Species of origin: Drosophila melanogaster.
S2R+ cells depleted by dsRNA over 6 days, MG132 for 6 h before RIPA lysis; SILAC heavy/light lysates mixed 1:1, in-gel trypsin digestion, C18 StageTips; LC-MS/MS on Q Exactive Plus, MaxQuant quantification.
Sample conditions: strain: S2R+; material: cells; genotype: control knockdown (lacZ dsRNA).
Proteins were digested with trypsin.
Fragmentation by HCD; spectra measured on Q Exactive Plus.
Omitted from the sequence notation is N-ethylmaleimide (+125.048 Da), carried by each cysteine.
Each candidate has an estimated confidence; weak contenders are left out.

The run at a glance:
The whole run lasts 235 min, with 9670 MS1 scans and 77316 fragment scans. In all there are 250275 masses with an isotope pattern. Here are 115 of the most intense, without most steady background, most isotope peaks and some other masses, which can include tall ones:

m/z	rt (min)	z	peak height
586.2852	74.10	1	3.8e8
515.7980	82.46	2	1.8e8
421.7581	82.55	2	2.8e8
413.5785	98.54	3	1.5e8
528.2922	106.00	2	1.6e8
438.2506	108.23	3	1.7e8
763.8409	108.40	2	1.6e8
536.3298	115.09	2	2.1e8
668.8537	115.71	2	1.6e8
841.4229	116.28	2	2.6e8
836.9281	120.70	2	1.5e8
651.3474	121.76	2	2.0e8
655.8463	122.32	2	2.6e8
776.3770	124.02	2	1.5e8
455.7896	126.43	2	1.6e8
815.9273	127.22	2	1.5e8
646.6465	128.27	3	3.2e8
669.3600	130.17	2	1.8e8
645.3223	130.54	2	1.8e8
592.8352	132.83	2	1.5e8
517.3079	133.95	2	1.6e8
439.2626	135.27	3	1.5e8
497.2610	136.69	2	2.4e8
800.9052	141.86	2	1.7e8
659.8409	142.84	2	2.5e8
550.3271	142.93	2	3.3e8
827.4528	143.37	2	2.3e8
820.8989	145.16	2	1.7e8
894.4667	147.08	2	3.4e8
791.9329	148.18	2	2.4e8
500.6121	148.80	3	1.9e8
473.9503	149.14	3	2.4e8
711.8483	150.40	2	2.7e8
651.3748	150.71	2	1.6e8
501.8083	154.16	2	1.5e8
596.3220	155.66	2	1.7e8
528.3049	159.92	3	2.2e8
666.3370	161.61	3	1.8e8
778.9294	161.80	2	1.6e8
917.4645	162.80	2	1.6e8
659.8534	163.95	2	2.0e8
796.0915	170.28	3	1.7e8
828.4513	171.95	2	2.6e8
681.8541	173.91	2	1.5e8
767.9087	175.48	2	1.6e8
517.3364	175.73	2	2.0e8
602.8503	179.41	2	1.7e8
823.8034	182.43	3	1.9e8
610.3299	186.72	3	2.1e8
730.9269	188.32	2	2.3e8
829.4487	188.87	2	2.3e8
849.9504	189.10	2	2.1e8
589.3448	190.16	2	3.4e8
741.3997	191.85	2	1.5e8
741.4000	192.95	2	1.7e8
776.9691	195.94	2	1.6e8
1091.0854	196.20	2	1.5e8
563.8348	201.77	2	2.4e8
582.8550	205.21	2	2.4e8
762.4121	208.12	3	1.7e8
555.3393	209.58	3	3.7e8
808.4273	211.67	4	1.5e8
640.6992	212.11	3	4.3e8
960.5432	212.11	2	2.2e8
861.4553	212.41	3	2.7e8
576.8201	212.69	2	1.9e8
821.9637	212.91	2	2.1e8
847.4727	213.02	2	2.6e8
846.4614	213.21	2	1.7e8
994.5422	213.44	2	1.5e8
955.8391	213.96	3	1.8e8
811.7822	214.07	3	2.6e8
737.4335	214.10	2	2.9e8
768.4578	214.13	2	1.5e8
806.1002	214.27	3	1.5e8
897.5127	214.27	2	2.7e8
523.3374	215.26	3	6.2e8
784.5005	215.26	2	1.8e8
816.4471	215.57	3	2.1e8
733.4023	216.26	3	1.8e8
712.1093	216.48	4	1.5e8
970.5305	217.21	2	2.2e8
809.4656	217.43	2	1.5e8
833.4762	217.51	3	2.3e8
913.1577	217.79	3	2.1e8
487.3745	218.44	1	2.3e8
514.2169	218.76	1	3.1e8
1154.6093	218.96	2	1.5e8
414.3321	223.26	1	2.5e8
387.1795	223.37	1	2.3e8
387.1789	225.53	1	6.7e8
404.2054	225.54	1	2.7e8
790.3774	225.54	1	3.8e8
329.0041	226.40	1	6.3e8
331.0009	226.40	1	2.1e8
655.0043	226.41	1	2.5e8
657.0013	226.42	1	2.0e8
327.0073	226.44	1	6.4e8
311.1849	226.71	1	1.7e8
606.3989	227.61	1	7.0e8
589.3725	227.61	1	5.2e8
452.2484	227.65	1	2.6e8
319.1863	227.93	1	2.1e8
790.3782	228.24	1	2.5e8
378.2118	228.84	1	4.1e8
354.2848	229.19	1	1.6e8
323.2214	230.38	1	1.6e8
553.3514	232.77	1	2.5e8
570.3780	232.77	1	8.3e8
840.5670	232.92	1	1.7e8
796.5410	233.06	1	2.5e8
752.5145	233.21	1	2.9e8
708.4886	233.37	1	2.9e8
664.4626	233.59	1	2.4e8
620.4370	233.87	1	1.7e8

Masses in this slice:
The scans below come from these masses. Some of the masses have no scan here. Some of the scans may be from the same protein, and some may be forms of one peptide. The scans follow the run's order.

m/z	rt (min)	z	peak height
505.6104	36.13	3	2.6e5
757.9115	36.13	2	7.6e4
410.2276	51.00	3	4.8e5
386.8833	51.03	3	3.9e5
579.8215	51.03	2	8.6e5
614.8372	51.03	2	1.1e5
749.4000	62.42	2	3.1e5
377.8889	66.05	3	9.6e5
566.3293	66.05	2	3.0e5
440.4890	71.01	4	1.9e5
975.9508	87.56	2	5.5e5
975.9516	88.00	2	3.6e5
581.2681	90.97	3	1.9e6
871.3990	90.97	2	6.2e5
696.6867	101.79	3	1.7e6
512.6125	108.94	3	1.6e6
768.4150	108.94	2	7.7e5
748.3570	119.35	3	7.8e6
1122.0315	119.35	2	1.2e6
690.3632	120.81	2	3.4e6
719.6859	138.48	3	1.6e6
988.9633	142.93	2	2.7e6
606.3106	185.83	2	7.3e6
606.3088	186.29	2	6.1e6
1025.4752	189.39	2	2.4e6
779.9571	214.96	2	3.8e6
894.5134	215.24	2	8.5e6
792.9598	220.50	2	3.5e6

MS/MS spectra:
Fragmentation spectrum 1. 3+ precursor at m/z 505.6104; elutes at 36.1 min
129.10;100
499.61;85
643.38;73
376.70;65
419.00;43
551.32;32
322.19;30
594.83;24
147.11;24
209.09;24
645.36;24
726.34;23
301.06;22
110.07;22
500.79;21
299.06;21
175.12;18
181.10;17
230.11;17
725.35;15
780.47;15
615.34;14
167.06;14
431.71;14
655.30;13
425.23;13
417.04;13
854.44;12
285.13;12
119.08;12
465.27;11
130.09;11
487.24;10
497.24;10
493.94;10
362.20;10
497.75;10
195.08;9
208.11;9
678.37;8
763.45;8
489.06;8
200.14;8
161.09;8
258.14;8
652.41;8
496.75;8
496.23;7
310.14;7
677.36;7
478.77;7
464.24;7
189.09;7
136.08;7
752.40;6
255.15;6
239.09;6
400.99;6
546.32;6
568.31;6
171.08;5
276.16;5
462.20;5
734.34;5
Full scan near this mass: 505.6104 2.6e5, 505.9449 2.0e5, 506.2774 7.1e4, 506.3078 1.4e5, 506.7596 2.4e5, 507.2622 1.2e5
Fragment annotation:
m/z 129.10: y1-H2O
m/z 130.09: y1-NH3
m/z 147.11: y1
m/z 161.09: int(TS-CO)
m/z 171.08: int(TS-H2O)
m/z 189.09: int(TS)
m/z 200.14: int(AK)
m/z 208.11: b2-H2O
m/z 209.09: b2-NH3
m/z 230.11: int(ASA)
m/z 258.14: y2-NH3
m/z 310.14: b3-NH3
m/z 322.19: y6^2+
m/z 362.20: y3
m/z 465.27: y9^2+
m/z 499.61: p-H2O^3+
m/z 500.79: y10^2+
m/z 546.32: y5
m/z 551.32: y11^2+
m/z 568.31: b12-H2O^2+
m/z 594.83: y12^2+
m/z 643.38: y6
m/z 645.36: y13^2+
m/z 655.30: b7-H2O
m/z 726.34: b8-H2O
m/z 854.44: b9-H2O
Ranking: {"QPTSTASAKPALSQK": "confident, 99%"}

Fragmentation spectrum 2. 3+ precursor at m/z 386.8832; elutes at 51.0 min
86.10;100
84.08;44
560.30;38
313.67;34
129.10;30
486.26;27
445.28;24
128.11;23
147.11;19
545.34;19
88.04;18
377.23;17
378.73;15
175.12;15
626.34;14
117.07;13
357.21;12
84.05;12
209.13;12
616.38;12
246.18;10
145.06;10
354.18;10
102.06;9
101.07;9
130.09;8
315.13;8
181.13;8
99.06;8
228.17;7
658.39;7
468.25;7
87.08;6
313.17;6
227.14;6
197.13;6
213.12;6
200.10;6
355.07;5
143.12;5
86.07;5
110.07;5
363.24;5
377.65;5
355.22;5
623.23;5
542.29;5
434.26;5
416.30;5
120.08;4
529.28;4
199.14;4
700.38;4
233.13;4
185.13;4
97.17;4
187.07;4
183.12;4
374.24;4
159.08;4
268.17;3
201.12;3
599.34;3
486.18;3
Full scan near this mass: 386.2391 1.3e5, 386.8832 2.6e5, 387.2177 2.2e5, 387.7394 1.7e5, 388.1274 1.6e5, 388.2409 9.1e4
Fragment annotation:
m/z 84.05: E-H2O immonium
m/z 84.08: K-NH3 immonium
m/z 86.10: L/I immonium
m/z 88.04: D immonium
m/z 101.07: Q immonium
m/z 102.06: E immonium
m/z 129.10: y1-H2O
m/z 130.09: y1-NH3
m/z 147.11: y1
m/z 228.17: b2
m/z 246.18: y2
m/z 315.13: int(DAQ)
m/z 357.21: b3
m/z 374.24: y3
m/z 445.28: y4
m/z 468.25: b4-H2O
m/z 486.26: b4
m/z 542.29: y5-H2O
m/z 560.30: y5
m/z 599.34: b5
Ranking: {"KVEELDAQVK": "confident, 99%"}

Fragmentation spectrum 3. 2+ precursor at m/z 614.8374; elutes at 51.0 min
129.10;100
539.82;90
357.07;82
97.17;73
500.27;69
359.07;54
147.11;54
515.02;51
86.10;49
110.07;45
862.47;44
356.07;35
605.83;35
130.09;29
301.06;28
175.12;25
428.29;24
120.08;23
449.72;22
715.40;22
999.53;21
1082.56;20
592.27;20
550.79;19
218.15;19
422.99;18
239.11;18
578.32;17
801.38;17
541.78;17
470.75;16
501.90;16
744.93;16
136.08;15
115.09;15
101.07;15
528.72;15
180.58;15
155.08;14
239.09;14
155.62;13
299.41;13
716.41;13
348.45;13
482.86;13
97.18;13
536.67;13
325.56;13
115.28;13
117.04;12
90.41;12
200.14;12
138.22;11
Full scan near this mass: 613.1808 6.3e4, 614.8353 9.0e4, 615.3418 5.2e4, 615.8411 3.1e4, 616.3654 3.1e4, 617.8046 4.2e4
Fragment annotation:
m/z 86.10: L/I immonium
m/z 110.07: H immonium
m/z 120.08: F immonium
m/z 129.10: y1-H2O
m/z 130.09: y1-NH3
m/z 147.11: y1
m/z 200.14: y2-H2O
m/z 218.15: y2
m/z 428.29: y4
m/z 449.72: b8^2+
m/z 500.27: y9^2+
m/z 541.78: b10^2+
m/z 550.79: y10^2+
m/z 605.83: p-H2O^2+
m/z 715.40: y7
m/z 801.38: b7
m/z 862.47: y8
m/z 999.53: y9
m/z 1082.56: b10
Ranking: {"KTHFDTAPLAK": "confident, 99%"}

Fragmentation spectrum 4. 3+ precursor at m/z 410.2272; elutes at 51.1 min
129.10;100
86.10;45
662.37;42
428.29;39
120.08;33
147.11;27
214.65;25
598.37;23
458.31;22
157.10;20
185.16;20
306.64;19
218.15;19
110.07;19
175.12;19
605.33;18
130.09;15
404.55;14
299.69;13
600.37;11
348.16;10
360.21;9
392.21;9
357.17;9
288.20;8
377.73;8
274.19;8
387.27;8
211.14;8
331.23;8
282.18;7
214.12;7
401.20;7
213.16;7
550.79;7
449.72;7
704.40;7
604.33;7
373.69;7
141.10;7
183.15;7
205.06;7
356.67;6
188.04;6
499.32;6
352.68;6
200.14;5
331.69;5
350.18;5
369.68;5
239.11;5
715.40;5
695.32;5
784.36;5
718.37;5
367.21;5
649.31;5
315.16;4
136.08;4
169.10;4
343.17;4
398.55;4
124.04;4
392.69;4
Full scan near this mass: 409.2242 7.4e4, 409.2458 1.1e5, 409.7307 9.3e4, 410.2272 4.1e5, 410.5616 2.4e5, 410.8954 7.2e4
The same neutral mass as scan 3, in a different charge state and at about the same time. The peaks in common include scan 3's b8^2+, y1, y2, y4, y7 and y10^2+.
Fragment annotation:
m/z 86.10: L/I immonium
m/z 110.07: H immonium
m/z 120.08: F immonium
m/z 129.10: y1-H2O
m/z 130.09: y1-NH3
m/z 141.10: int(AP-CO)
m/z 147.11: y1
m/z 169.10: int(AP)
m/z 183.15: int(PL-CO)
m/z 200.14: y2-H2O
m/z 211.14: int(PL)
m/z 214.65: y4^2+
m/z 218.15: y2
m/z 239.11: int(TH)
m/z 282.18: int(APL)
m/z 306.64: b5-NH3^2+
m/z 315.16: b5^2+
m/z 331.23: y3
m/z 350.18: b3-NH3
m/z 356.67: b6-H2O^2+
m/z 357.17: b6-NH3^2+
m/z 367.21: b3
m/z 392.69: b7-NH3^2+
m/z 401.20: b7^2+
m/z 404.55: p-NH3^3+
m/z 428.29: y4
m/z 449.72: b8^2+
m/z 499.32: y5
m/z 550.79: y10^2+
m/z 600.37: y6
m/z 715.40: y7
m/z 784.36: b7-NH3
Ranking: {"KTHFDTAPLAK": "confident, 99%"}
Another precursor seems to contribute: GVGM(ox)AIVR, 2+, precursor 409.73. Ions: b2 157.10, y1 175.12, b3 214.12, y2 274.19, y3 387.27, y4 458.31, y6 662.37

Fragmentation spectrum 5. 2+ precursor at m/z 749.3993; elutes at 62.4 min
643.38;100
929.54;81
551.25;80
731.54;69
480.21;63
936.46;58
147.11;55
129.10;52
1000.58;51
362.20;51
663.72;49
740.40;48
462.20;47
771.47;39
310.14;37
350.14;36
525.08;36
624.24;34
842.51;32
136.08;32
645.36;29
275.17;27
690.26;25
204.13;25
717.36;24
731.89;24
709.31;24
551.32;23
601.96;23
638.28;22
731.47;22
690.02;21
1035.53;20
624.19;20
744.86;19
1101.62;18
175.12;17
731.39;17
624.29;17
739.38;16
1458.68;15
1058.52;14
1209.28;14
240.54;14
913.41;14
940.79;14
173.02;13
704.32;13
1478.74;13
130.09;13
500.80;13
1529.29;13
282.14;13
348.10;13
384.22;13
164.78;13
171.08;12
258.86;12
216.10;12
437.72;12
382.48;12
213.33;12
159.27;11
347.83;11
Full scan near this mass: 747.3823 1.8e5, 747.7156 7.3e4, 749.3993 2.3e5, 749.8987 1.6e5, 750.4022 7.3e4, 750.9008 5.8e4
Against scan 1, this peptide measures about 17.03 Da lighter. Recurring here: scan 1's y1, y3, y6, y10^2+, y11^2+ and y13^2+.
Fragment annotation:
m/z 129.10: y1-H2O
m/z 130.09: y1-NH3
m/z 147.11: y1
m/z 216.10: int(SQ)
m/z 275.17: y2
m/z 282.14: a3
m/z 310.14: b3
m/z 362.20: y3
m/z 480.21: b5-H2O
m/z 500.80: y10^2+
m/z 551.25: b6-H2O
m/z 551.32: y11^2+
m/z 638.28: b7-H2O
m/z 643.38: y6
m/z 645.36: y13^2+
m/z 709.31: b8-H2O
m/z 740.40: p-H2O^2+
m/z 771.47: y7
m/z 842.51: y8
m/z 929.54: y9
m/z 1000.58: y10
m/z 1101.62: y11
Ranking: {"(pyro)-QPTSTASAKPALSQK": "confident, 99%"}

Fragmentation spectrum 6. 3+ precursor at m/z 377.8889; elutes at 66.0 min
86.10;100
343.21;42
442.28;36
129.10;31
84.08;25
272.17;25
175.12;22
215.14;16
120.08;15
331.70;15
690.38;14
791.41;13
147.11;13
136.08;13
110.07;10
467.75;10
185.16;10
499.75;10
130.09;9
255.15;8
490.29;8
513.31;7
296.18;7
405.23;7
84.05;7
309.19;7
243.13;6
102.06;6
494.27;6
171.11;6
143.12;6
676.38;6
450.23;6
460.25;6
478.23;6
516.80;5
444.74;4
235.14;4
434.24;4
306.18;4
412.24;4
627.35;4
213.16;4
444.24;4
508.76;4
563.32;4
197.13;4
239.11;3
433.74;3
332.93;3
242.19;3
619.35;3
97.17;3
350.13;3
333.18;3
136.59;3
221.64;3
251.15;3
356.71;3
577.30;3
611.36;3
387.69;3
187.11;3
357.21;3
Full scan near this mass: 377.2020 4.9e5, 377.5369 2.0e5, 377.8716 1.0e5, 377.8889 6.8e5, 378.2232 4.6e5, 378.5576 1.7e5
Fragment annotation:
m/z 84.08: K-NH3 immonium
m/z 86.10: L/I immonium
m/z 136.08: Y immonium
m/z 136.59: y2^2+
m/z 143.12: int(AV-CO)
m/z 171.11: int(AV)
m/z 175.12: y1
m/z 185.16: a2
m/z 213.16: b2
m/z 221.64: y4^2+
m/z 242.19: int(LK)
m/z 255.15: y2-NH3
m/z 272.17: y2
m/z 343.21: y3
m/z 350.13: int(DYA)
m/z 357.21: int(LKD)
m/z 387.69: y7-NH3^2+
m/z 442.28: y4
m/z 460.25: y8^2+
m/z 478.23: int(KDYA)
m/z 513.31: y5
m/z 516.80: y9^2+
m/z 619.35: b5
m/z 676.38: y6
m/z 690.38: b6
m/z 791.41: y7
Ranking: {"VLKDYAVAPR": "confident, 99%"}

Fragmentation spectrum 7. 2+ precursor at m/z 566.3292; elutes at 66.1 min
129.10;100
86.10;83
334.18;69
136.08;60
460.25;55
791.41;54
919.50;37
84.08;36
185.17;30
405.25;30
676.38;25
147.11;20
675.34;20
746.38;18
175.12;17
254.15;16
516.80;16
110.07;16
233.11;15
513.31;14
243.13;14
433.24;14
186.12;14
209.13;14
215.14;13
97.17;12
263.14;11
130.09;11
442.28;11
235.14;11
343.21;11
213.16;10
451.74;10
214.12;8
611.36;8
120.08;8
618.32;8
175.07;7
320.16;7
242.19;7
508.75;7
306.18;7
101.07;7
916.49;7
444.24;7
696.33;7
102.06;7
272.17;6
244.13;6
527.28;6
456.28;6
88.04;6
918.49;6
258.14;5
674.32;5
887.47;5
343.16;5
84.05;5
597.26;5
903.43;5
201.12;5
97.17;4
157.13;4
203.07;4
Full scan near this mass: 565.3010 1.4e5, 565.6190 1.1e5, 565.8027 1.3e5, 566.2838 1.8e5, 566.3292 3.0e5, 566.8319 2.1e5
Same neutral mass as scan 6, in a different charge state and at about the same time. Recurring here: that scan's y2, y3, y4, y5, y6, y7, y8^2+ and y9^2+.
Fragment annotation:
m/z 84.08: K-NH3 immonium
m/z 86.10: L/I immonium
m/z 88.04: D immonium
m/z 136.08: Y immonium
m/z 175.12: y1
m/z 185.17: a2
m/z 213.16: b2
m/z 242.19: int(LK)
m/z 244.13: int(KD)
m/z 272.17: y2
m/z 334.18: int(YAV)
m/z 343.21: y3
m/z 442.28: y4
m/z 451.74: y8-NH3^2+
m/z 456.28: b4
m/z 460.25: y8^2+
m/z 513.31: y5
m/z 516.80: y9^2+
m/z 676.38: y6
m/z 791.41: y7
m/z 919.50: y8
Ranking: {"VLKDYAVAPR": "confident, 99%"}

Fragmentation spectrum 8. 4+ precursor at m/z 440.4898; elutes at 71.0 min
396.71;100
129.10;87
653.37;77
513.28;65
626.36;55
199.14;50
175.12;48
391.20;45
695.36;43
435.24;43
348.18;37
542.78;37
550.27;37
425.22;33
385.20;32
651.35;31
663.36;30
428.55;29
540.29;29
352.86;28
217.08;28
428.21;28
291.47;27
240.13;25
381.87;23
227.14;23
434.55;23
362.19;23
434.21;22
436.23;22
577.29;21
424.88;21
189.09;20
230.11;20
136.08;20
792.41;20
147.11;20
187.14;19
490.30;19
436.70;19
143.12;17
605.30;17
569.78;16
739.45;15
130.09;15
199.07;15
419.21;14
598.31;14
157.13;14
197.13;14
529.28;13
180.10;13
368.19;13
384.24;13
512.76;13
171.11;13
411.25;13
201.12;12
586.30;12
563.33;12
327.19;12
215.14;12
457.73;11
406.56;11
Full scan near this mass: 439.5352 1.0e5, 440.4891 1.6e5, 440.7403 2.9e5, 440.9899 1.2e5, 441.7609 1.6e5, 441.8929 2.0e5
Fragment annotation:
m/z 175.12: y1
m/z 348.18: y6^2+
m/z 384.24: b3
m/z 396.71: y7^2+
m/z 436.23: p-NH3^4+
m/z 513.28: b4
m/z 598.31: y5
m/z 626.36: b5
m/z 651.35: b12-H2O^2+
m/z 695.36: y6
m/z 739.45: b6
m/z 792.41: y7
Ranking: {"RINELLNNPPSAHQR": "confident, 99%"}

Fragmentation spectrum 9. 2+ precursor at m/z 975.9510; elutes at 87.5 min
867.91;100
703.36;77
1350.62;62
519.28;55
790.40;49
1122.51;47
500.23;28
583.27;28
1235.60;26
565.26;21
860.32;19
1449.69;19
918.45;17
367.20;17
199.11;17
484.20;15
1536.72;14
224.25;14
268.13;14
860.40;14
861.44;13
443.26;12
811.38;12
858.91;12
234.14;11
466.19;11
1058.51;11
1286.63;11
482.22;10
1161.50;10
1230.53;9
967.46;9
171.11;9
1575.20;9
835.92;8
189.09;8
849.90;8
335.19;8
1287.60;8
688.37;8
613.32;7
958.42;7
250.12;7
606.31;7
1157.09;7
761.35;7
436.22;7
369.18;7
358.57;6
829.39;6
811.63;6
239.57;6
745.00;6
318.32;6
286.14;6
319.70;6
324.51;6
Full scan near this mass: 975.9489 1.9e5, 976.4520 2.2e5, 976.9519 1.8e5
Fragment annotation:
m/z 171.11: int(TP-CO)
m/z 189.09: a2
m/z 199.11: int(TP)
m/z 234.14: y2
m/z 286.14: a3
m/z 335.19: y3
m/z 369.18: int(SPSP)
m/z 484.20: b5-H2O
m/z 500.23: int(PTSVD)
m/z 519.28: y5
m/z 583.27: b6-H2O
m/z 606.31: y6
m/z 613.32: int(PTSVDL)
m/z 703.36: y7
m/z 790.40: y8
m/z 811.38: b8-H2O
m/z 829.39: b8
m/z 835.92: y18-CH4SO^2+
m/z 858.91: y18-H2O^2+
m/z 861.44: y9
m/z 867.91: y18^2+
m/z 918.45: y10
m/z 958.42: b9-H2O
m/z 1058.51: y12-CH4SO
m/z 1122.51: y12
m/z 1161.50: b12
m/z 1230.53: b13-H2O
m/z 1235.60: y13
m/z 1286.63: y14-CH4SO
m/z 1350.62: y14
m/z 1449.69: y15
m/z 1536.72: y16
Ranking: {"DTPTSVDLM(ox)GGASPSPSTSK": "confident, 99%"}

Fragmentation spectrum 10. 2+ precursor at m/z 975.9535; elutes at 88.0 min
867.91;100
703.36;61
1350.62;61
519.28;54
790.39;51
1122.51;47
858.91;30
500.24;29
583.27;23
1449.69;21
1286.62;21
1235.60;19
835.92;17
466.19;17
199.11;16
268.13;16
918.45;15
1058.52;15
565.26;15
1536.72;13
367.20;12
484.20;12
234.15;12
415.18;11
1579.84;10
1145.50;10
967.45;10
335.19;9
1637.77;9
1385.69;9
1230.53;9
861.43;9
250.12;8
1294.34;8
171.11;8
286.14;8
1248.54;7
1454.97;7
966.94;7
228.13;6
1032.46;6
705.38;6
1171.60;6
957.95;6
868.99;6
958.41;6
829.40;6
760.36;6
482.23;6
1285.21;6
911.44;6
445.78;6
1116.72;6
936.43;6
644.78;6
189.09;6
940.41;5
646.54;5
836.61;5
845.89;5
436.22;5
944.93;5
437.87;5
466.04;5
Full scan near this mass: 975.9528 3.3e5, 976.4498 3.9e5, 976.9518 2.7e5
Same precursor as scan 9 and at about the same time. Shared peaks include that scan's y9, y10, y12, y13, y14, y15, y16 and y18^2+.
Fragment annotation:
m/z 171.11: int(TP-CO)
m/z 189.09: a2
m/z 199.11: int(TP)
m/z 234.15: y2
m/z 286.14: a3
m/z 335.19: y3
m/z 415.18: b4
m/z 484.20: b5-H2O
m/z 500.24: int(PTSVD)
m/z 519.28: y5
m/z 583.27: b6-H2O
m/z 703.36: y7
m/z 790.39: y8
m/z 829.40: b8
m/z 835.92: y18-CH4SO^2+
m/z 858.91: y18-H2O^2+
m/z 861.43: y9
m/z 867.91: y18^2+
m/z 918.45: y10
m/z 966.94: p-H2O^2+
m/z 967.45: p-NH3^2+
m/z 1058.52: y12-CH4SO
m/z 1122.51: y12
m/z 1171.60: y13-CH4SO
m/z 1230.53: b13-H2O
m/z 1235.60: y13
m/z 1248.54: b13
m/z 1286.62: y14-CH4SO
m/z 1350.62: y14
m/z 1385.69: y15-CH4SO
m/z 1449.69: y15
m/z 1536.72: y16
m/z 1637.77: y17
Ranking: {"DTPTSVDLM(ox)GGASPSPSTSK": "confident, 99%"}

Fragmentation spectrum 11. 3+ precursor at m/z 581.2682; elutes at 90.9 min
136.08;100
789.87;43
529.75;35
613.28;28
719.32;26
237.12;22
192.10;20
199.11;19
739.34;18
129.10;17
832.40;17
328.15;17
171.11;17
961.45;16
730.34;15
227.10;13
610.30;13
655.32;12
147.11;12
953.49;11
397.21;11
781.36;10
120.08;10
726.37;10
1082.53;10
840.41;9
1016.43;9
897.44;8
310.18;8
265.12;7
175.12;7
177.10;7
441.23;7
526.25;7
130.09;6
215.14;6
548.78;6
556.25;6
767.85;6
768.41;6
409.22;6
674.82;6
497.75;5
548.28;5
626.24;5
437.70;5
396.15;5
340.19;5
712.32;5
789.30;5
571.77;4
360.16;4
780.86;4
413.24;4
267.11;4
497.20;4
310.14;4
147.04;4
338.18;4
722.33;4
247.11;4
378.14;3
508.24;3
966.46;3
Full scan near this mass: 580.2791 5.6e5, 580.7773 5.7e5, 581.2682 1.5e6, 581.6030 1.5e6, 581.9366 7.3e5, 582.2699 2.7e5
Fragment annotation:
m/z 129.10: y1-H2O
m/z 130.09: y1-NH3
m/z 136.08: Y immonium
m/z 147.11: y1
m/z 199.11: y3^2+
m/z 237.12: a2
m/z 247.11: b2-H2O
m/z 265.12: b2
m/z 267.11: int(EH)
m/z 310.18: y2
m/z 378.14: int(EEH-H2O)
m/z 396.15: int(EEH)
m/z 397.21: y3
m/z 497.20: int(TEEH)
m/z 508.24: y4-H2O
m/z 526.25: y4
m/z 556.25: b9-H2O^2+
m/z 610.30: y10^2+
m/z 613.28: y5
m/z 674.82: y11^2+
m/z 726.37: y6
m/z 730.34: y12-H2O^2+
m/z 739.34: y12^2+
m/z 780.86: y13-H2O^2+
m/z 781.36: y13-NH3^2+
m/z 789.30: b6
m/z 789.87: y13^2+
m/z 840.41: y7
m/z 953.49: y8
m/z 1016.43: b8
m/z 1082.53: y9
Ranking: {"YTEEHELNISESYK": "confident, 99%"}
Another precursor seems to contribute: TPEIYM(ox)AYR, 2+, precursor 580.28. Ions: y1 175.12, b3 328.15, y2 338.18, y3 409.22, b4 441.23, y5 719.32, y6 832.40, y7 961.45

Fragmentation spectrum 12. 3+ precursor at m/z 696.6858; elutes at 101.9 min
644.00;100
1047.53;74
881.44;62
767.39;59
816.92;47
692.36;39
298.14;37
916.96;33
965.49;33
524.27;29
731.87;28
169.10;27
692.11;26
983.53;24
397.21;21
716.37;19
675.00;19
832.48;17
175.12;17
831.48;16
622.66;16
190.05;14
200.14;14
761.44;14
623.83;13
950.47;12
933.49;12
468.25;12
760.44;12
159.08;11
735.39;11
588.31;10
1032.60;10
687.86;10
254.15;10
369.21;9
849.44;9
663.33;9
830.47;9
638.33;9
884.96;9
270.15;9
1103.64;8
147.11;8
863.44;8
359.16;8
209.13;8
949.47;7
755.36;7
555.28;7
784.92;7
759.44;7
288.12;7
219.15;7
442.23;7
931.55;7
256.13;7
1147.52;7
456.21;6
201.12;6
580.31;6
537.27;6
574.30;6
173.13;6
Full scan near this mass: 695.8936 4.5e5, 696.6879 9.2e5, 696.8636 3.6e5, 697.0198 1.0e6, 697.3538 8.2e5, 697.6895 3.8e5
Fragment annotation:
m/z 159.08: b2
m/z 169.10: int(PA)
m/z 173.13: int(SL-CO)
m/z 175.12: y1
m/z 200.14: int(AK)
m/z 201.12: int(SL)
m/z 256.13: b3
m/z 288.12: int(ASE)
m/z 298.14: int(PAE)
m/z 359.16: int(ASEA)
m/z 397.21: int(PAEV)
m/z 456.21: b5
m/z 468.25: int(PAEVA)
m/z 524.27: y9^2+
m/z 537.27: b6-H2O
m/z 555.28: b6
m/z 588.31: y10^2+
m/z 623.83: y11^2+
m/z 644.00: y18^3+
m/z 663.33: y5
m/z 731.87: y13^2+
m/z 735.39: y14-CH4SO^2+
m/z 767.39: y14^2+
m/z 784.92: y15-CH4SO^2+
m/z 816.92: y15^2+
m/z 849.44: y16-CH4SO^2+
m/z 863.44: y7
m/z 881.44: y16^2+
m/z 884.96: y17-CH4SO^2+
m/z 916.96: y17^2+
m/z 933.49: y18-CH4SO^2+
m/z 950.47: y8
m/z 965.49: y18^2+
m/z 983.53: y9-CH4SO
m/z 1047.53: y9
Ranking: {"ASPAEVASEAKPSSLNM(ox)NIR": "confident, 99%"}

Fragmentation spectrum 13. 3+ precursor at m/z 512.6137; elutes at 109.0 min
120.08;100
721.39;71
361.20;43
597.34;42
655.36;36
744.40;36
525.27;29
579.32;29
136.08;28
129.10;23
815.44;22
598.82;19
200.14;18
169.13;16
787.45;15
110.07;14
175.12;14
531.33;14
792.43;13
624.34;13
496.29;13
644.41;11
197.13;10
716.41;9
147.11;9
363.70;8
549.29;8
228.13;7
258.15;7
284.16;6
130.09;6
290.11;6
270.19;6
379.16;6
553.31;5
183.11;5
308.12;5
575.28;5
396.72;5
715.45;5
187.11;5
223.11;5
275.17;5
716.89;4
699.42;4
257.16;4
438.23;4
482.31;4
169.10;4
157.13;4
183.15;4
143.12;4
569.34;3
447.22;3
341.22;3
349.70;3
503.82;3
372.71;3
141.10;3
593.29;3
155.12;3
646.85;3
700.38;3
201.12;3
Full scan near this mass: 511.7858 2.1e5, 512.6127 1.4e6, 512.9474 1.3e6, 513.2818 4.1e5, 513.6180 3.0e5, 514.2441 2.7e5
Fragment annotation:
m/z 120.08: F immonium
m/z 129.10: y1-H2O
m/z 130.09: y1-NH3
m/z 136.08: Y immonium
m/z 141.10: int(AP-CO)
m/z 147.11: y1
m/z 169.10: int(AP)
m/z 169.13: int(PV-CO)
m/z 175.12: b3-H2O^2+
m/z 187.11: int(VS)
m/z 197.13: int(PV)
m/z 257.16: y2-H2O
m/z 258.15: y2-NH3
m/z 270.19: b2
m/z 275.17: y2
m/z 284.16: int(PVS)
m/z 361.20: y6^2+
m/z 363.70: b6-H2O^2+
m/z 372.71: b6^2+
m/z 379.16: int(SYQ)
m/z 396.72: y7^2+
m/z 438.23: y3
m/z 447.22: int(PVSY)
m/z 496.29: b4
m/z 525.27: y4
m/z 569.34: a5
m/z 575.28: int(PVSYQ)
m/z 579.32: b5-H2O
m/z 597.34: b5
m/z 624.34: y5
m/z 716.41: a6
m/z 721.39: y6
m/z 744.40: b6
m/z 787.45: a7
m/z 792.43: y7
m/z 815.44: b7
Ranking: {"RLPETFAPVSYQK": "confident, 99%"}

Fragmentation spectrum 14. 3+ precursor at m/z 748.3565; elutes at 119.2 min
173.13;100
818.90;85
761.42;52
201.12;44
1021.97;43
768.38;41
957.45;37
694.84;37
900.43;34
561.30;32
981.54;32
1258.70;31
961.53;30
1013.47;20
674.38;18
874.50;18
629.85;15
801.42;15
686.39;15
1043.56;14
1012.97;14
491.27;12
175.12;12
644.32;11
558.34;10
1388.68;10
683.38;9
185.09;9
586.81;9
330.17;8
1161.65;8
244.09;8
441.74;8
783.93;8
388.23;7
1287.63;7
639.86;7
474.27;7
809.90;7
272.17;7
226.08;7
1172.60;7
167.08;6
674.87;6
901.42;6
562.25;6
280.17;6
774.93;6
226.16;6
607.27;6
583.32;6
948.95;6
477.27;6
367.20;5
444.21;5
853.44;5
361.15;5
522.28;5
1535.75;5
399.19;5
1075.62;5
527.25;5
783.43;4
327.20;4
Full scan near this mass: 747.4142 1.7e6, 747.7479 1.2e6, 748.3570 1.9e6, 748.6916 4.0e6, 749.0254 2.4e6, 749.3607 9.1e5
Fragment annotation:
m/z 173.13: a2
m/z 175.12: y1
m/z 201.12: b2
m/z 226.08: int(EN-H2O)
m/z 244.09: int(EN)
m/z 327.20: int(INV)
m/z 330.17: b3
m/z 388.23: y3
m/z 444.21: b4
m/z 522.28: y10^2+
m/z 558.34: y5
m/z 586.81: y11^2+
m/z 607.27: b5
m/z 644.32: y12^2+
m/z 686.39: y6
m/z 694.84: y13^2+
m/z 768.38: y14^2+
m/z 801.42: y7
m/z 809.90: y15-H2O^2+
m/z 818.90: y15^2+
m/z 900.43: y16^2+
m/z 948.95: y17-NH3^2+
m/z 957.45: y17^2+
m/z 1012.97: y18-H2O^2+
m/z 1013.47: y18-NH3^2+
m/z 1021.97: y18^2+
m/z 1043.56: y10
m/z 1172.60: y11
m/z 1287.63: y12
m/z 1388.68: y13
m/z 1535.75: y14
Ranking: {"SLENYTFTDEGGKDQGINVR": "confident, 99%"}

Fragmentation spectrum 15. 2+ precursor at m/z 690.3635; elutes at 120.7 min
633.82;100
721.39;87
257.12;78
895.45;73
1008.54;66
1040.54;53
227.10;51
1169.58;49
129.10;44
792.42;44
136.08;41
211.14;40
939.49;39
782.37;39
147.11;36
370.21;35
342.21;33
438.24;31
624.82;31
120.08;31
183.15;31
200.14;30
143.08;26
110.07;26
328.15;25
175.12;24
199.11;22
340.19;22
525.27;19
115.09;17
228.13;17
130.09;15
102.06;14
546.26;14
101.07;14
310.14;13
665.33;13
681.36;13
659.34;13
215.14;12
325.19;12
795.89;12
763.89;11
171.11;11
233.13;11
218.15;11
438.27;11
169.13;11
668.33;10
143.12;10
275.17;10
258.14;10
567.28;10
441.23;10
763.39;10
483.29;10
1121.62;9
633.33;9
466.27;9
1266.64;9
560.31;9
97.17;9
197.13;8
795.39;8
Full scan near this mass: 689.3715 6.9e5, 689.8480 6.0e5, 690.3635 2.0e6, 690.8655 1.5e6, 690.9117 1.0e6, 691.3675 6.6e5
Against scan 13, this peptide measures about 156.11 Da lighter. The peaks in common include scan 13's y1, y2, y3, y4, y6 and y7. Moved by the same mass: that scan's b4 to 340.19 (b3 here), b5 to 441.23 (b4 here), b7 to 659.34 (b6 here).
Fragment annotation:
m/z 101.07: Q immonium
m/z 102.06: E immonium
m/z 120.08: F immonium
m/z 129.10: y1-H2O
m/z 130.09: y1-NH3
m/z 136.08: Y immonium
m/z 147.11: y1
m/z 169.13: int(PV-CO)
m/z 183.15: a2
m/z 197.13: int(PV)
m/z 199.11: int(PE-CO)
m/z 211.14: b2
m/z 227.10: int(PE)
m/z 258.14: y2-NH3
m/z 275.17: y2
m/z 310.14: int(PET-H2O)
m/z 328.15: int(PET)
m/z 340.19: b3
m/z 438.24: y3
m/z 441.23: b4
m/z 525.27: y4
m/z 546.26: int(PETFA)
m/z 624.82: y11-H2O^2+
m/z 633.82: y11^2+
m/z 659.34: b6
m/z 681.36: p-H2O^2+
m/z 721.39: y6
m/z 792.42: y7
m/z 939.49: y8
m/z 1040.54: y9
m/z 1169.58: y10
m/z 1266.64: y11
Ranking: {"LPETFAPVSYQK": "confident, 99%"}

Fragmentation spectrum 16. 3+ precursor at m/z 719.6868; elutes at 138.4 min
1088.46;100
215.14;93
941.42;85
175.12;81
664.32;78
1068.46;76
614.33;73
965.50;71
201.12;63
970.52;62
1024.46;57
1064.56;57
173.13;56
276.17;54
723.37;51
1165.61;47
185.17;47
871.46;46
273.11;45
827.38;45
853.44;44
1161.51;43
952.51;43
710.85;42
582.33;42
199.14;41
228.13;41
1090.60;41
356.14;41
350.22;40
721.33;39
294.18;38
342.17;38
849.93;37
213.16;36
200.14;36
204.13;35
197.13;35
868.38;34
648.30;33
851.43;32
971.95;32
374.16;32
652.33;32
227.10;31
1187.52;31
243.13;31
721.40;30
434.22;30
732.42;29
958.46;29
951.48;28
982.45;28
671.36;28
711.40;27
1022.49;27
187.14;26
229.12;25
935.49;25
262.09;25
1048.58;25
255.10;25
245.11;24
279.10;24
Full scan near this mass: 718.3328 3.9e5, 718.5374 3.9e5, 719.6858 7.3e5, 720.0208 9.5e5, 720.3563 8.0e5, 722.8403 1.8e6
Fragment annotation:
m/z 204.13: y2
m/z 215.14: a2
m/z 243.13: b2
m/z 434.22: y4
m/z 664.32: y6
m/z 827.38: y7
m/z 853.44: b8-H2O
m/z 871.46: b8
m/z 941.42: y8
m/z 952.51: b9-H2O
m/z 970.52: b9
m/z 1024.46: y9-CH4SO
m/z 1088.46: y9
m/z 1187.52: y10
Ranking: {"ELADKVTNVVM(ox)NYTETEGK": "confident, 99%"}

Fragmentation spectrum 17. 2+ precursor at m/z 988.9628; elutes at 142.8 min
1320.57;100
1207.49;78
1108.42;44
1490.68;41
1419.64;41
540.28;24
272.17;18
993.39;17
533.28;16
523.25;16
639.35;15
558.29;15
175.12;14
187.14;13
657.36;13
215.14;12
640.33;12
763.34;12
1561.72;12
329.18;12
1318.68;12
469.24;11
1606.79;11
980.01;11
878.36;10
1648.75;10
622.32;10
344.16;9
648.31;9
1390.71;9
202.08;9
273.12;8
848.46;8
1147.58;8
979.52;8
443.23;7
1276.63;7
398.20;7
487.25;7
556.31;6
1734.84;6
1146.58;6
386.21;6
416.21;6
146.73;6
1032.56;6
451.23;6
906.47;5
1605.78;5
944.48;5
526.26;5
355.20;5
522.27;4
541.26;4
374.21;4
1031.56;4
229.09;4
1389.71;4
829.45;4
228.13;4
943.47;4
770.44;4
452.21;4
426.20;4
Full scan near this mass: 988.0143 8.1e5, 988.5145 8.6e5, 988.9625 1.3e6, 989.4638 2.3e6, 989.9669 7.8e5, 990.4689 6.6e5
Fragment annotation:
m/z 175.12: y1
m/z 187.14: a2
m/z 202.08: int(NS)
m/z 215.14: b2
m/z 228.13: int(LN)
m/z 272.17: y2
m/z 273.12: int(NSA)
m/z 329.18: b3
m/z 344.16: int(NSAA)
m/z 386.21: y3
m/z 398.20: b4-H2O
m/z 416.21: b4
m/z 469.24: b5-H2O
m/z 487.25: b5
m/z 533.28: y4
m/z 540.28: b6-H2O
m/z 541.26: b6-NH3
m/z 558.29: b6
m/z 639.35: b7-H2O
m/z 640.33: b7-NH3
m/z 648.31: y5
m/z 657.36: b7
m/z 763.34: y6
m/z 770.44: b8
m/z 878.36: y7
m/z 993.39: y8
m/z 1108.42: y9
m/z 1207.49: y10
m/z 1320.57: y11
m/z 1419.64: y12
m/z 1490.68: y13
m/z 1561.72: y14
m/z 1648.75: y15
Ranking: {"TLNSAAVIVDDDDDFNPR": "confident, 99%"}

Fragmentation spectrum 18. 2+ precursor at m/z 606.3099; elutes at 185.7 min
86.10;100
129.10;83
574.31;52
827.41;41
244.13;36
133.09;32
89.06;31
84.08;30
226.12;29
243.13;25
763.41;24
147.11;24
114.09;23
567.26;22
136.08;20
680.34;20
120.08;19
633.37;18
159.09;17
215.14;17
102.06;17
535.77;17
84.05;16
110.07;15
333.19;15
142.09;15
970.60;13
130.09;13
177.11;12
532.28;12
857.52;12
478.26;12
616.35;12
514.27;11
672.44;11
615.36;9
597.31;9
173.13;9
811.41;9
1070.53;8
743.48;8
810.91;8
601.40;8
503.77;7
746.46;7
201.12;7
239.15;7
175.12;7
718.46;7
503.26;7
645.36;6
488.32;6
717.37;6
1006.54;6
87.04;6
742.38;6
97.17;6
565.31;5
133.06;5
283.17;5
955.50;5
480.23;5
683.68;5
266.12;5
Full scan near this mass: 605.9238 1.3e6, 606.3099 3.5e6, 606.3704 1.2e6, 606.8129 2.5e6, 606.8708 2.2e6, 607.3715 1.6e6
Fragment annotation:
m/z 84.08: K-NH3 immonium
m/z 86.10: L/I immonium
m/z 114.09: a1
m/z 120.08: F immonium
m/z 129.10: y1-H2O
m/z 130.09: y1-NH3
m/z 142.09: b1
m/z 147.11: y1
m/z 159.09: W immonium
m/z 333.19: y2
m/z 478.26: y7^2+
m/z 480.23: y3
m/z 503.26: y4-CH4SO
m/z 503.77: y8-CH4SO^2+
m/z 514.27: b4-H2O
m/z 532.28: b4
m/z 535.77: y8^2+
m/z 567.26: y4
m/z 574.31: p-CH4SO^2+
m/z 597.31: p-H2O^2+
m/z 616.35: y5-CH4SO
m/z 645.36: b5
m/z 680.34: y5
m/z 763.41: y6-CH4SO
m/z 827.41: y6
m/z 955.50: y7
m/z 1006.54: y8-CH4SO
m/z 1070.53: y8
Ranking: {"(ac)-VDKFISM(ox)WK": "confident, 99%"}

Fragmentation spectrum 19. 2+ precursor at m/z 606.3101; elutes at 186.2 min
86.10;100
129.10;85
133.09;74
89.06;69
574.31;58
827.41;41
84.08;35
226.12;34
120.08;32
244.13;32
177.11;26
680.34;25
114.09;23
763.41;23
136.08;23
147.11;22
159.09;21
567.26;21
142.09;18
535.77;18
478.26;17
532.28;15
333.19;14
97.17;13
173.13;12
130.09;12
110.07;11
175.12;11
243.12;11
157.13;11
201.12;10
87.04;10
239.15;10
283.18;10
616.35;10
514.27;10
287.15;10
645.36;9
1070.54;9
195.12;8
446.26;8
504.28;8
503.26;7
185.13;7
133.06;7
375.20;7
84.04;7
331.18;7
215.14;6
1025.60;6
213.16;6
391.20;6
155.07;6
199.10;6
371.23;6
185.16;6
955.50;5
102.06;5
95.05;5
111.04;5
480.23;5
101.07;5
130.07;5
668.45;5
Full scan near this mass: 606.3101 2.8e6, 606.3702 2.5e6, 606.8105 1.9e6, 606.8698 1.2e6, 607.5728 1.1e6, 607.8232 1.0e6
The same precursor as scan 18 and at about the same time. The peaks in common include scan 18's y3, y4, y5, y6, y7, y7^2+, y8 and y8^2+.
Fragment annotation:
m/z 84.08: K-NH3 immonium
m/z 86.10: L/I immonium
m/z 114.09: a1
m/z 120.08: F immonium
m/z 129.10: y1-H2O
m/z 130.09: y1-NH3
m/z 142.09: b1
m/z 147.11: y1
m/z 159.09: W immonium
m/z 333.19: y2
m/z 391.20: int(DKF)
m/z 446.26: y7-CH4SO^2+
m/z 478.26: y7^2+
m/z 480.23: y3
m/z 503.26: y4-CH4SO
m/z 504.28: a4
m/z 514.27: b4-H2O
m/z 532.28: b4
m/z 535.77: y8^2+
m/z 567.26: y4
m/z 574.31: p-CH4SO^2+
m/z 616.35: y5-CH4SO
m/z 645.36: b5
m/z 680.34: y5
m/z 763.41: y6-CH4SO
m/z 827.41: y6
m/z 955.50: y7
m/z 1070.54: y8
Ranking: {"(ac)-VDKFISM(ox)WK": "confident, 99%"}

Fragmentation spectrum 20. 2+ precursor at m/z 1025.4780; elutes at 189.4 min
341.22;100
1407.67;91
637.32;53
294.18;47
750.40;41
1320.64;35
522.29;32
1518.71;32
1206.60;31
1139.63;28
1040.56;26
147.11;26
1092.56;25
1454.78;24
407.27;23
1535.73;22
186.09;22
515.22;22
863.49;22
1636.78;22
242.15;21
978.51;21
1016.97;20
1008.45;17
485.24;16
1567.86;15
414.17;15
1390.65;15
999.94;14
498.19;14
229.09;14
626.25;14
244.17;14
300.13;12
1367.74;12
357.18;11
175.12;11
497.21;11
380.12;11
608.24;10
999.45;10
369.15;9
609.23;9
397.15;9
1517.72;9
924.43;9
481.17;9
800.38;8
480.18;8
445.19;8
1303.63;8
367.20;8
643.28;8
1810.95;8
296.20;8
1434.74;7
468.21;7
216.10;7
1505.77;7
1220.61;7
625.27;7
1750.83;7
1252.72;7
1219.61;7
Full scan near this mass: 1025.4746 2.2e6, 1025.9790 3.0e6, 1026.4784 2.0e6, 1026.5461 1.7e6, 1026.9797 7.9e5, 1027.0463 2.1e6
Fragment annotation:
m/z 147.11: y1
m/z 186.09: b2
m/z 216.10: int(NT)
m/z 229.09: int(NN)
m/z 294.18: y2
m/z 300.13: b3
m/z 397.15: b4-NH3
m/z 407.27: y3
m/z 414.17: b4
m/z 497.21: b5-H2O
m/z 498.19: b5-NH3
m/z 515.22: b5
m/z 522.29: y4
m/z 625.27: b6-H2O
m/z 626.25: b6-NH3
m/z 637.32: y5
m/z 643.28: b6
m/z 750.40: y6
m/z 863.49: y7
m/z 924.43: y16-NH3^2+
m/z 978.51: y8
m/z 1016.97: p-NH3^2+
m/z 1092.56: y9
m/z 1206.60: y10
m/z 1303.63: y11-NH3
m/z 1320.64: y11
m/z 1390.65: y12-NH3
m/z 1407.67: y12
m/z 1517.72: y13-H2O
m/z 1518.71: y13-NH3
m/z 1535.73: y13
m/z 1636.78: y14
m/z 1750.83: y15
Ranking: {"ANNNTQSNNNDLLDDLFK": "confident, 99%"}

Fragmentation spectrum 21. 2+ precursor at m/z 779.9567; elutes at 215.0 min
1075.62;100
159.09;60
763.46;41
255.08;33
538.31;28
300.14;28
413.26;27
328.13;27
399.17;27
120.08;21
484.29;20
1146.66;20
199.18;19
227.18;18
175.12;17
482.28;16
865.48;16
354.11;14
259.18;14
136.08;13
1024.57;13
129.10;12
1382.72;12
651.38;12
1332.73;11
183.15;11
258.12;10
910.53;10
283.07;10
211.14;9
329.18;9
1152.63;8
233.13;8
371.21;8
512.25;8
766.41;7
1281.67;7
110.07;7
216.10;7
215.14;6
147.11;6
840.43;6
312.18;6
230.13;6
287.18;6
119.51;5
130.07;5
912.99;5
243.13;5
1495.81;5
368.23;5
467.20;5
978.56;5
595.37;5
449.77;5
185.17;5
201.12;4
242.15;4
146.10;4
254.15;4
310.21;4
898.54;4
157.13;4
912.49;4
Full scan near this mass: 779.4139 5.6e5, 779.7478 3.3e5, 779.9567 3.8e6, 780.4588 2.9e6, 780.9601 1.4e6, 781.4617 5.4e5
Fragment annotation:
m/z 136.08: Y immonium
m/z 159.09: W immonium
m/z 175.12: y1
m/z 183.15: int(PI-CO)
m/z 199.18: a2
m/z 201.12: int(SL)
m/z 211.14: int(PI)
m/z 227.18: b2
m/z 230.13: int(WA-CO)
m/z 258.12: int(WA)
m/z 310.21: int(PIV)
m/z 371.21: int(LWA)
m/z 413.26: b3
m/z 484.29: b4
m/z 538.31: y9^2+
m/z 651.38: y5
m/z 766.41: y6
m/z 865.48: y7
m/z 978.56: y8
m/z 1075.62: y9
m/z 1146.66: y10
m/z 1332.73: y11
Ranking: {"LLWAPIVDSLYIR": "confident, 99%"}

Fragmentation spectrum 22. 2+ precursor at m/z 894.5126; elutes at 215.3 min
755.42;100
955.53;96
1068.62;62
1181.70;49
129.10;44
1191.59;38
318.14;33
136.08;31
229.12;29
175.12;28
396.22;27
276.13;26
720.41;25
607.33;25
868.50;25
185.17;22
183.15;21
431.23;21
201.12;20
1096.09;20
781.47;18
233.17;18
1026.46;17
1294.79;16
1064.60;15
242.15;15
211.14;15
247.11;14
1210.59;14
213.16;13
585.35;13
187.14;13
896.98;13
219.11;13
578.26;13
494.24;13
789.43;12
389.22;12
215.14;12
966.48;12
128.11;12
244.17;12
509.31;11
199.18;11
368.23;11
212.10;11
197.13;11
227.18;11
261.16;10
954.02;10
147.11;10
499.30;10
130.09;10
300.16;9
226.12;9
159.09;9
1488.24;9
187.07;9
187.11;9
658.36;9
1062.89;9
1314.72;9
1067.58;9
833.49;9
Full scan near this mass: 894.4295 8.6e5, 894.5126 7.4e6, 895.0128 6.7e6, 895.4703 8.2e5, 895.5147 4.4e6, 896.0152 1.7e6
Fragment annotation:
m/z 175.12: y1
m/z 219.11: b2
m/z 389.22: int(FQL)
m/z 396.22: int(PAQV)
m/z 494.24: b4
m/z 607.33: b5
m/z 658.36: y6
m/z 720.41: b6
m/z 755.42: y7
m/z 833.49: b7
m/z 868.50: y8
m/z 955.53: y9
m/z 1068.62: y10
m/z 1181.70: y11
m/z 1294.79: y12
Ranking: {"AFFQLLISLPAQVANR": "confident, 99%"}

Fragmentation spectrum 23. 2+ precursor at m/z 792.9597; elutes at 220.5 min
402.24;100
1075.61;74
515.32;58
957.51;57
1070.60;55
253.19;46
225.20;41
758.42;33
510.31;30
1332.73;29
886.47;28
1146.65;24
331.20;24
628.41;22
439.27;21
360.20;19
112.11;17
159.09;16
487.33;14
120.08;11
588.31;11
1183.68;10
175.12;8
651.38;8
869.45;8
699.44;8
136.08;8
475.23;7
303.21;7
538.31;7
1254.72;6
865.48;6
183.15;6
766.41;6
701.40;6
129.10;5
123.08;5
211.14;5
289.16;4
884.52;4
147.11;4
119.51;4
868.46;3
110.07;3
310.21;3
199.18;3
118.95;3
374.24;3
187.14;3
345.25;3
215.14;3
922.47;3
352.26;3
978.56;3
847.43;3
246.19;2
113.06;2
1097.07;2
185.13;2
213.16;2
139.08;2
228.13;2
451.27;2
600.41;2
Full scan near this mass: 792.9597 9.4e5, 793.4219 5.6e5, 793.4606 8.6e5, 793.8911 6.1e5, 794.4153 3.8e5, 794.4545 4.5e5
Relative to scan 21, this peptide measures about 26.01 Da heavier. Shared peaks include that scan's y5, y6, y7, y8, y9, y9^2+, y10 and y11. Shifted by that mass: that scan's b3 to 439.27, b4 to 510.31.
Fragment annotation:
m/z 112.11: a1
m/z 136.08: Y immonium
m/z 159.09: W immonium
m/z 175.12: y1
m/z 225.20: a2
m/z 253.19: b2
m/z 310.21: int(PIV)
m/z 439.27: b3
m/z 451.27: y3
m/z 510.31: b4
m/z 538.31: y9^2+
m/z 651.38: y5
m/z 766.41: y6
m/z 865.48: y7
m/z 978.56: y8
m/z 1075.61: y9
m/z 1146.65: y10
m/z 1332.73: y11
Ranking: {"(+26)-LLWAPIVDSLYIR": "fairly confident, 85%", "other": "doubtful, 15%"}

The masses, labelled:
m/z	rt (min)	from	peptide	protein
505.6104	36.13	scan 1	QPTSTASAKPALSQK	lqfR
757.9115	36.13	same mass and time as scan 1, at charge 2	QPTSTASAKPALSQK	lqfR
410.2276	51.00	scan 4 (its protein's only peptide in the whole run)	KTHFDTAPLAK	Efr (rests on one peptide)
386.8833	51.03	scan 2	KVEELDAQVK	lqfR
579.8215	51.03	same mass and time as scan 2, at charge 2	KVEELDAQVK	lqfR
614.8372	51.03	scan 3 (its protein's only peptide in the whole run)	KTHFDTAPLAK	Efr (rests on one peptide)
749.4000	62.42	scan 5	(pyro)-QPTSTASAKPALSQK	lqfR
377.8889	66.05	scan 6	VLKDYAVAPR	lqfR
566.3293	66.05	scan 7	VLKDYAVAPR	lqfR
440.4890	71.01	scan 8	RINELLNNPPSAHQR	Rpn13
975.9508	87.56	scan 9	DTPTSVDLM(ox)GGASPSPSTSK	lqfR
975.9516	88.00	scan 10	DTPTSVDLM(ox)GGASPSPSTSK	lqfR
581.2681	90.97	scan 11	YTEEHELNISESYK	SD08430p (Q95TG1)
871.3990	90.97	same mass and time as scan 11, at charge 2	YTEEHELNISESYK	SD08430p (Q95TG1)
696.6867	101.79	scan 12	ASPAEVASEAKPSSLNM(ox)NIR	lqfR
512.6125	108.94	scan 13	RLPETFAPVSYQK	lqfR
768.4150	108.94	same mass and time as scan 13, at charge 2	RLPETFAPVSYQK	lqfR
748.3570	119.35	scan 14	SLENYTFTDEGGKDQGINVR	lqfR
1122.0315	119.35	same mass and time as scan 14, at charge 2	SLENYTFTDEGGKDQGINVR	lqfR
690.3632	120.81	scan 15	LPETFAPVSYQK	lqfR
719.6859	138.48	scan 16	ELADKVTNVVM(ox)NYTETEGK	lqfR
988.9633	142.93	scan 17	TLNSAAVIVDDDDDFNPR	lqfR
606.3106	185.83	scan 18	(ac)-VDKFISM(ox)WK	lqfR
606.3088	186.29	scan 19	(ac)-VDKFISM(ox)WK	lqfR
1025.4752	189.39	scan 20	ANNNTQSNNNDLLDDLFK	lqfR
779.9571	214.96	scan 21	LLWAPIVDSLYIR	SD08430p (Q95TG1)
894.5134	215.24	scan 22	AFFQLLISLPAQVANR	lqfR
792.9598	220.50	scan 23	(+26)-LLWAPIVDSLYIR	SD08430p (Q95TG1)

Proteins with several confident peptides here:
- Scans 1, 2, 5, 6, 7, 9, 10, 12, 13, 14, 15, 16, 17, 18, 19, 20 and 22: 13 peptides of Liquid facets-Related, isoform D (lqfR, Q8IN05). These scans cover residues 2-10, 13-31, 114-133, 250-269, 280-294, 322-359, 370-387, 682-707, 711-723 and 774-783 of its 1415 residues.
- Scans 11, 21 and 23: 2 peptides of SD08430p (CG9706, Q95TG1). These scans cover residues 91-103 and 260-273 of its 525 residues.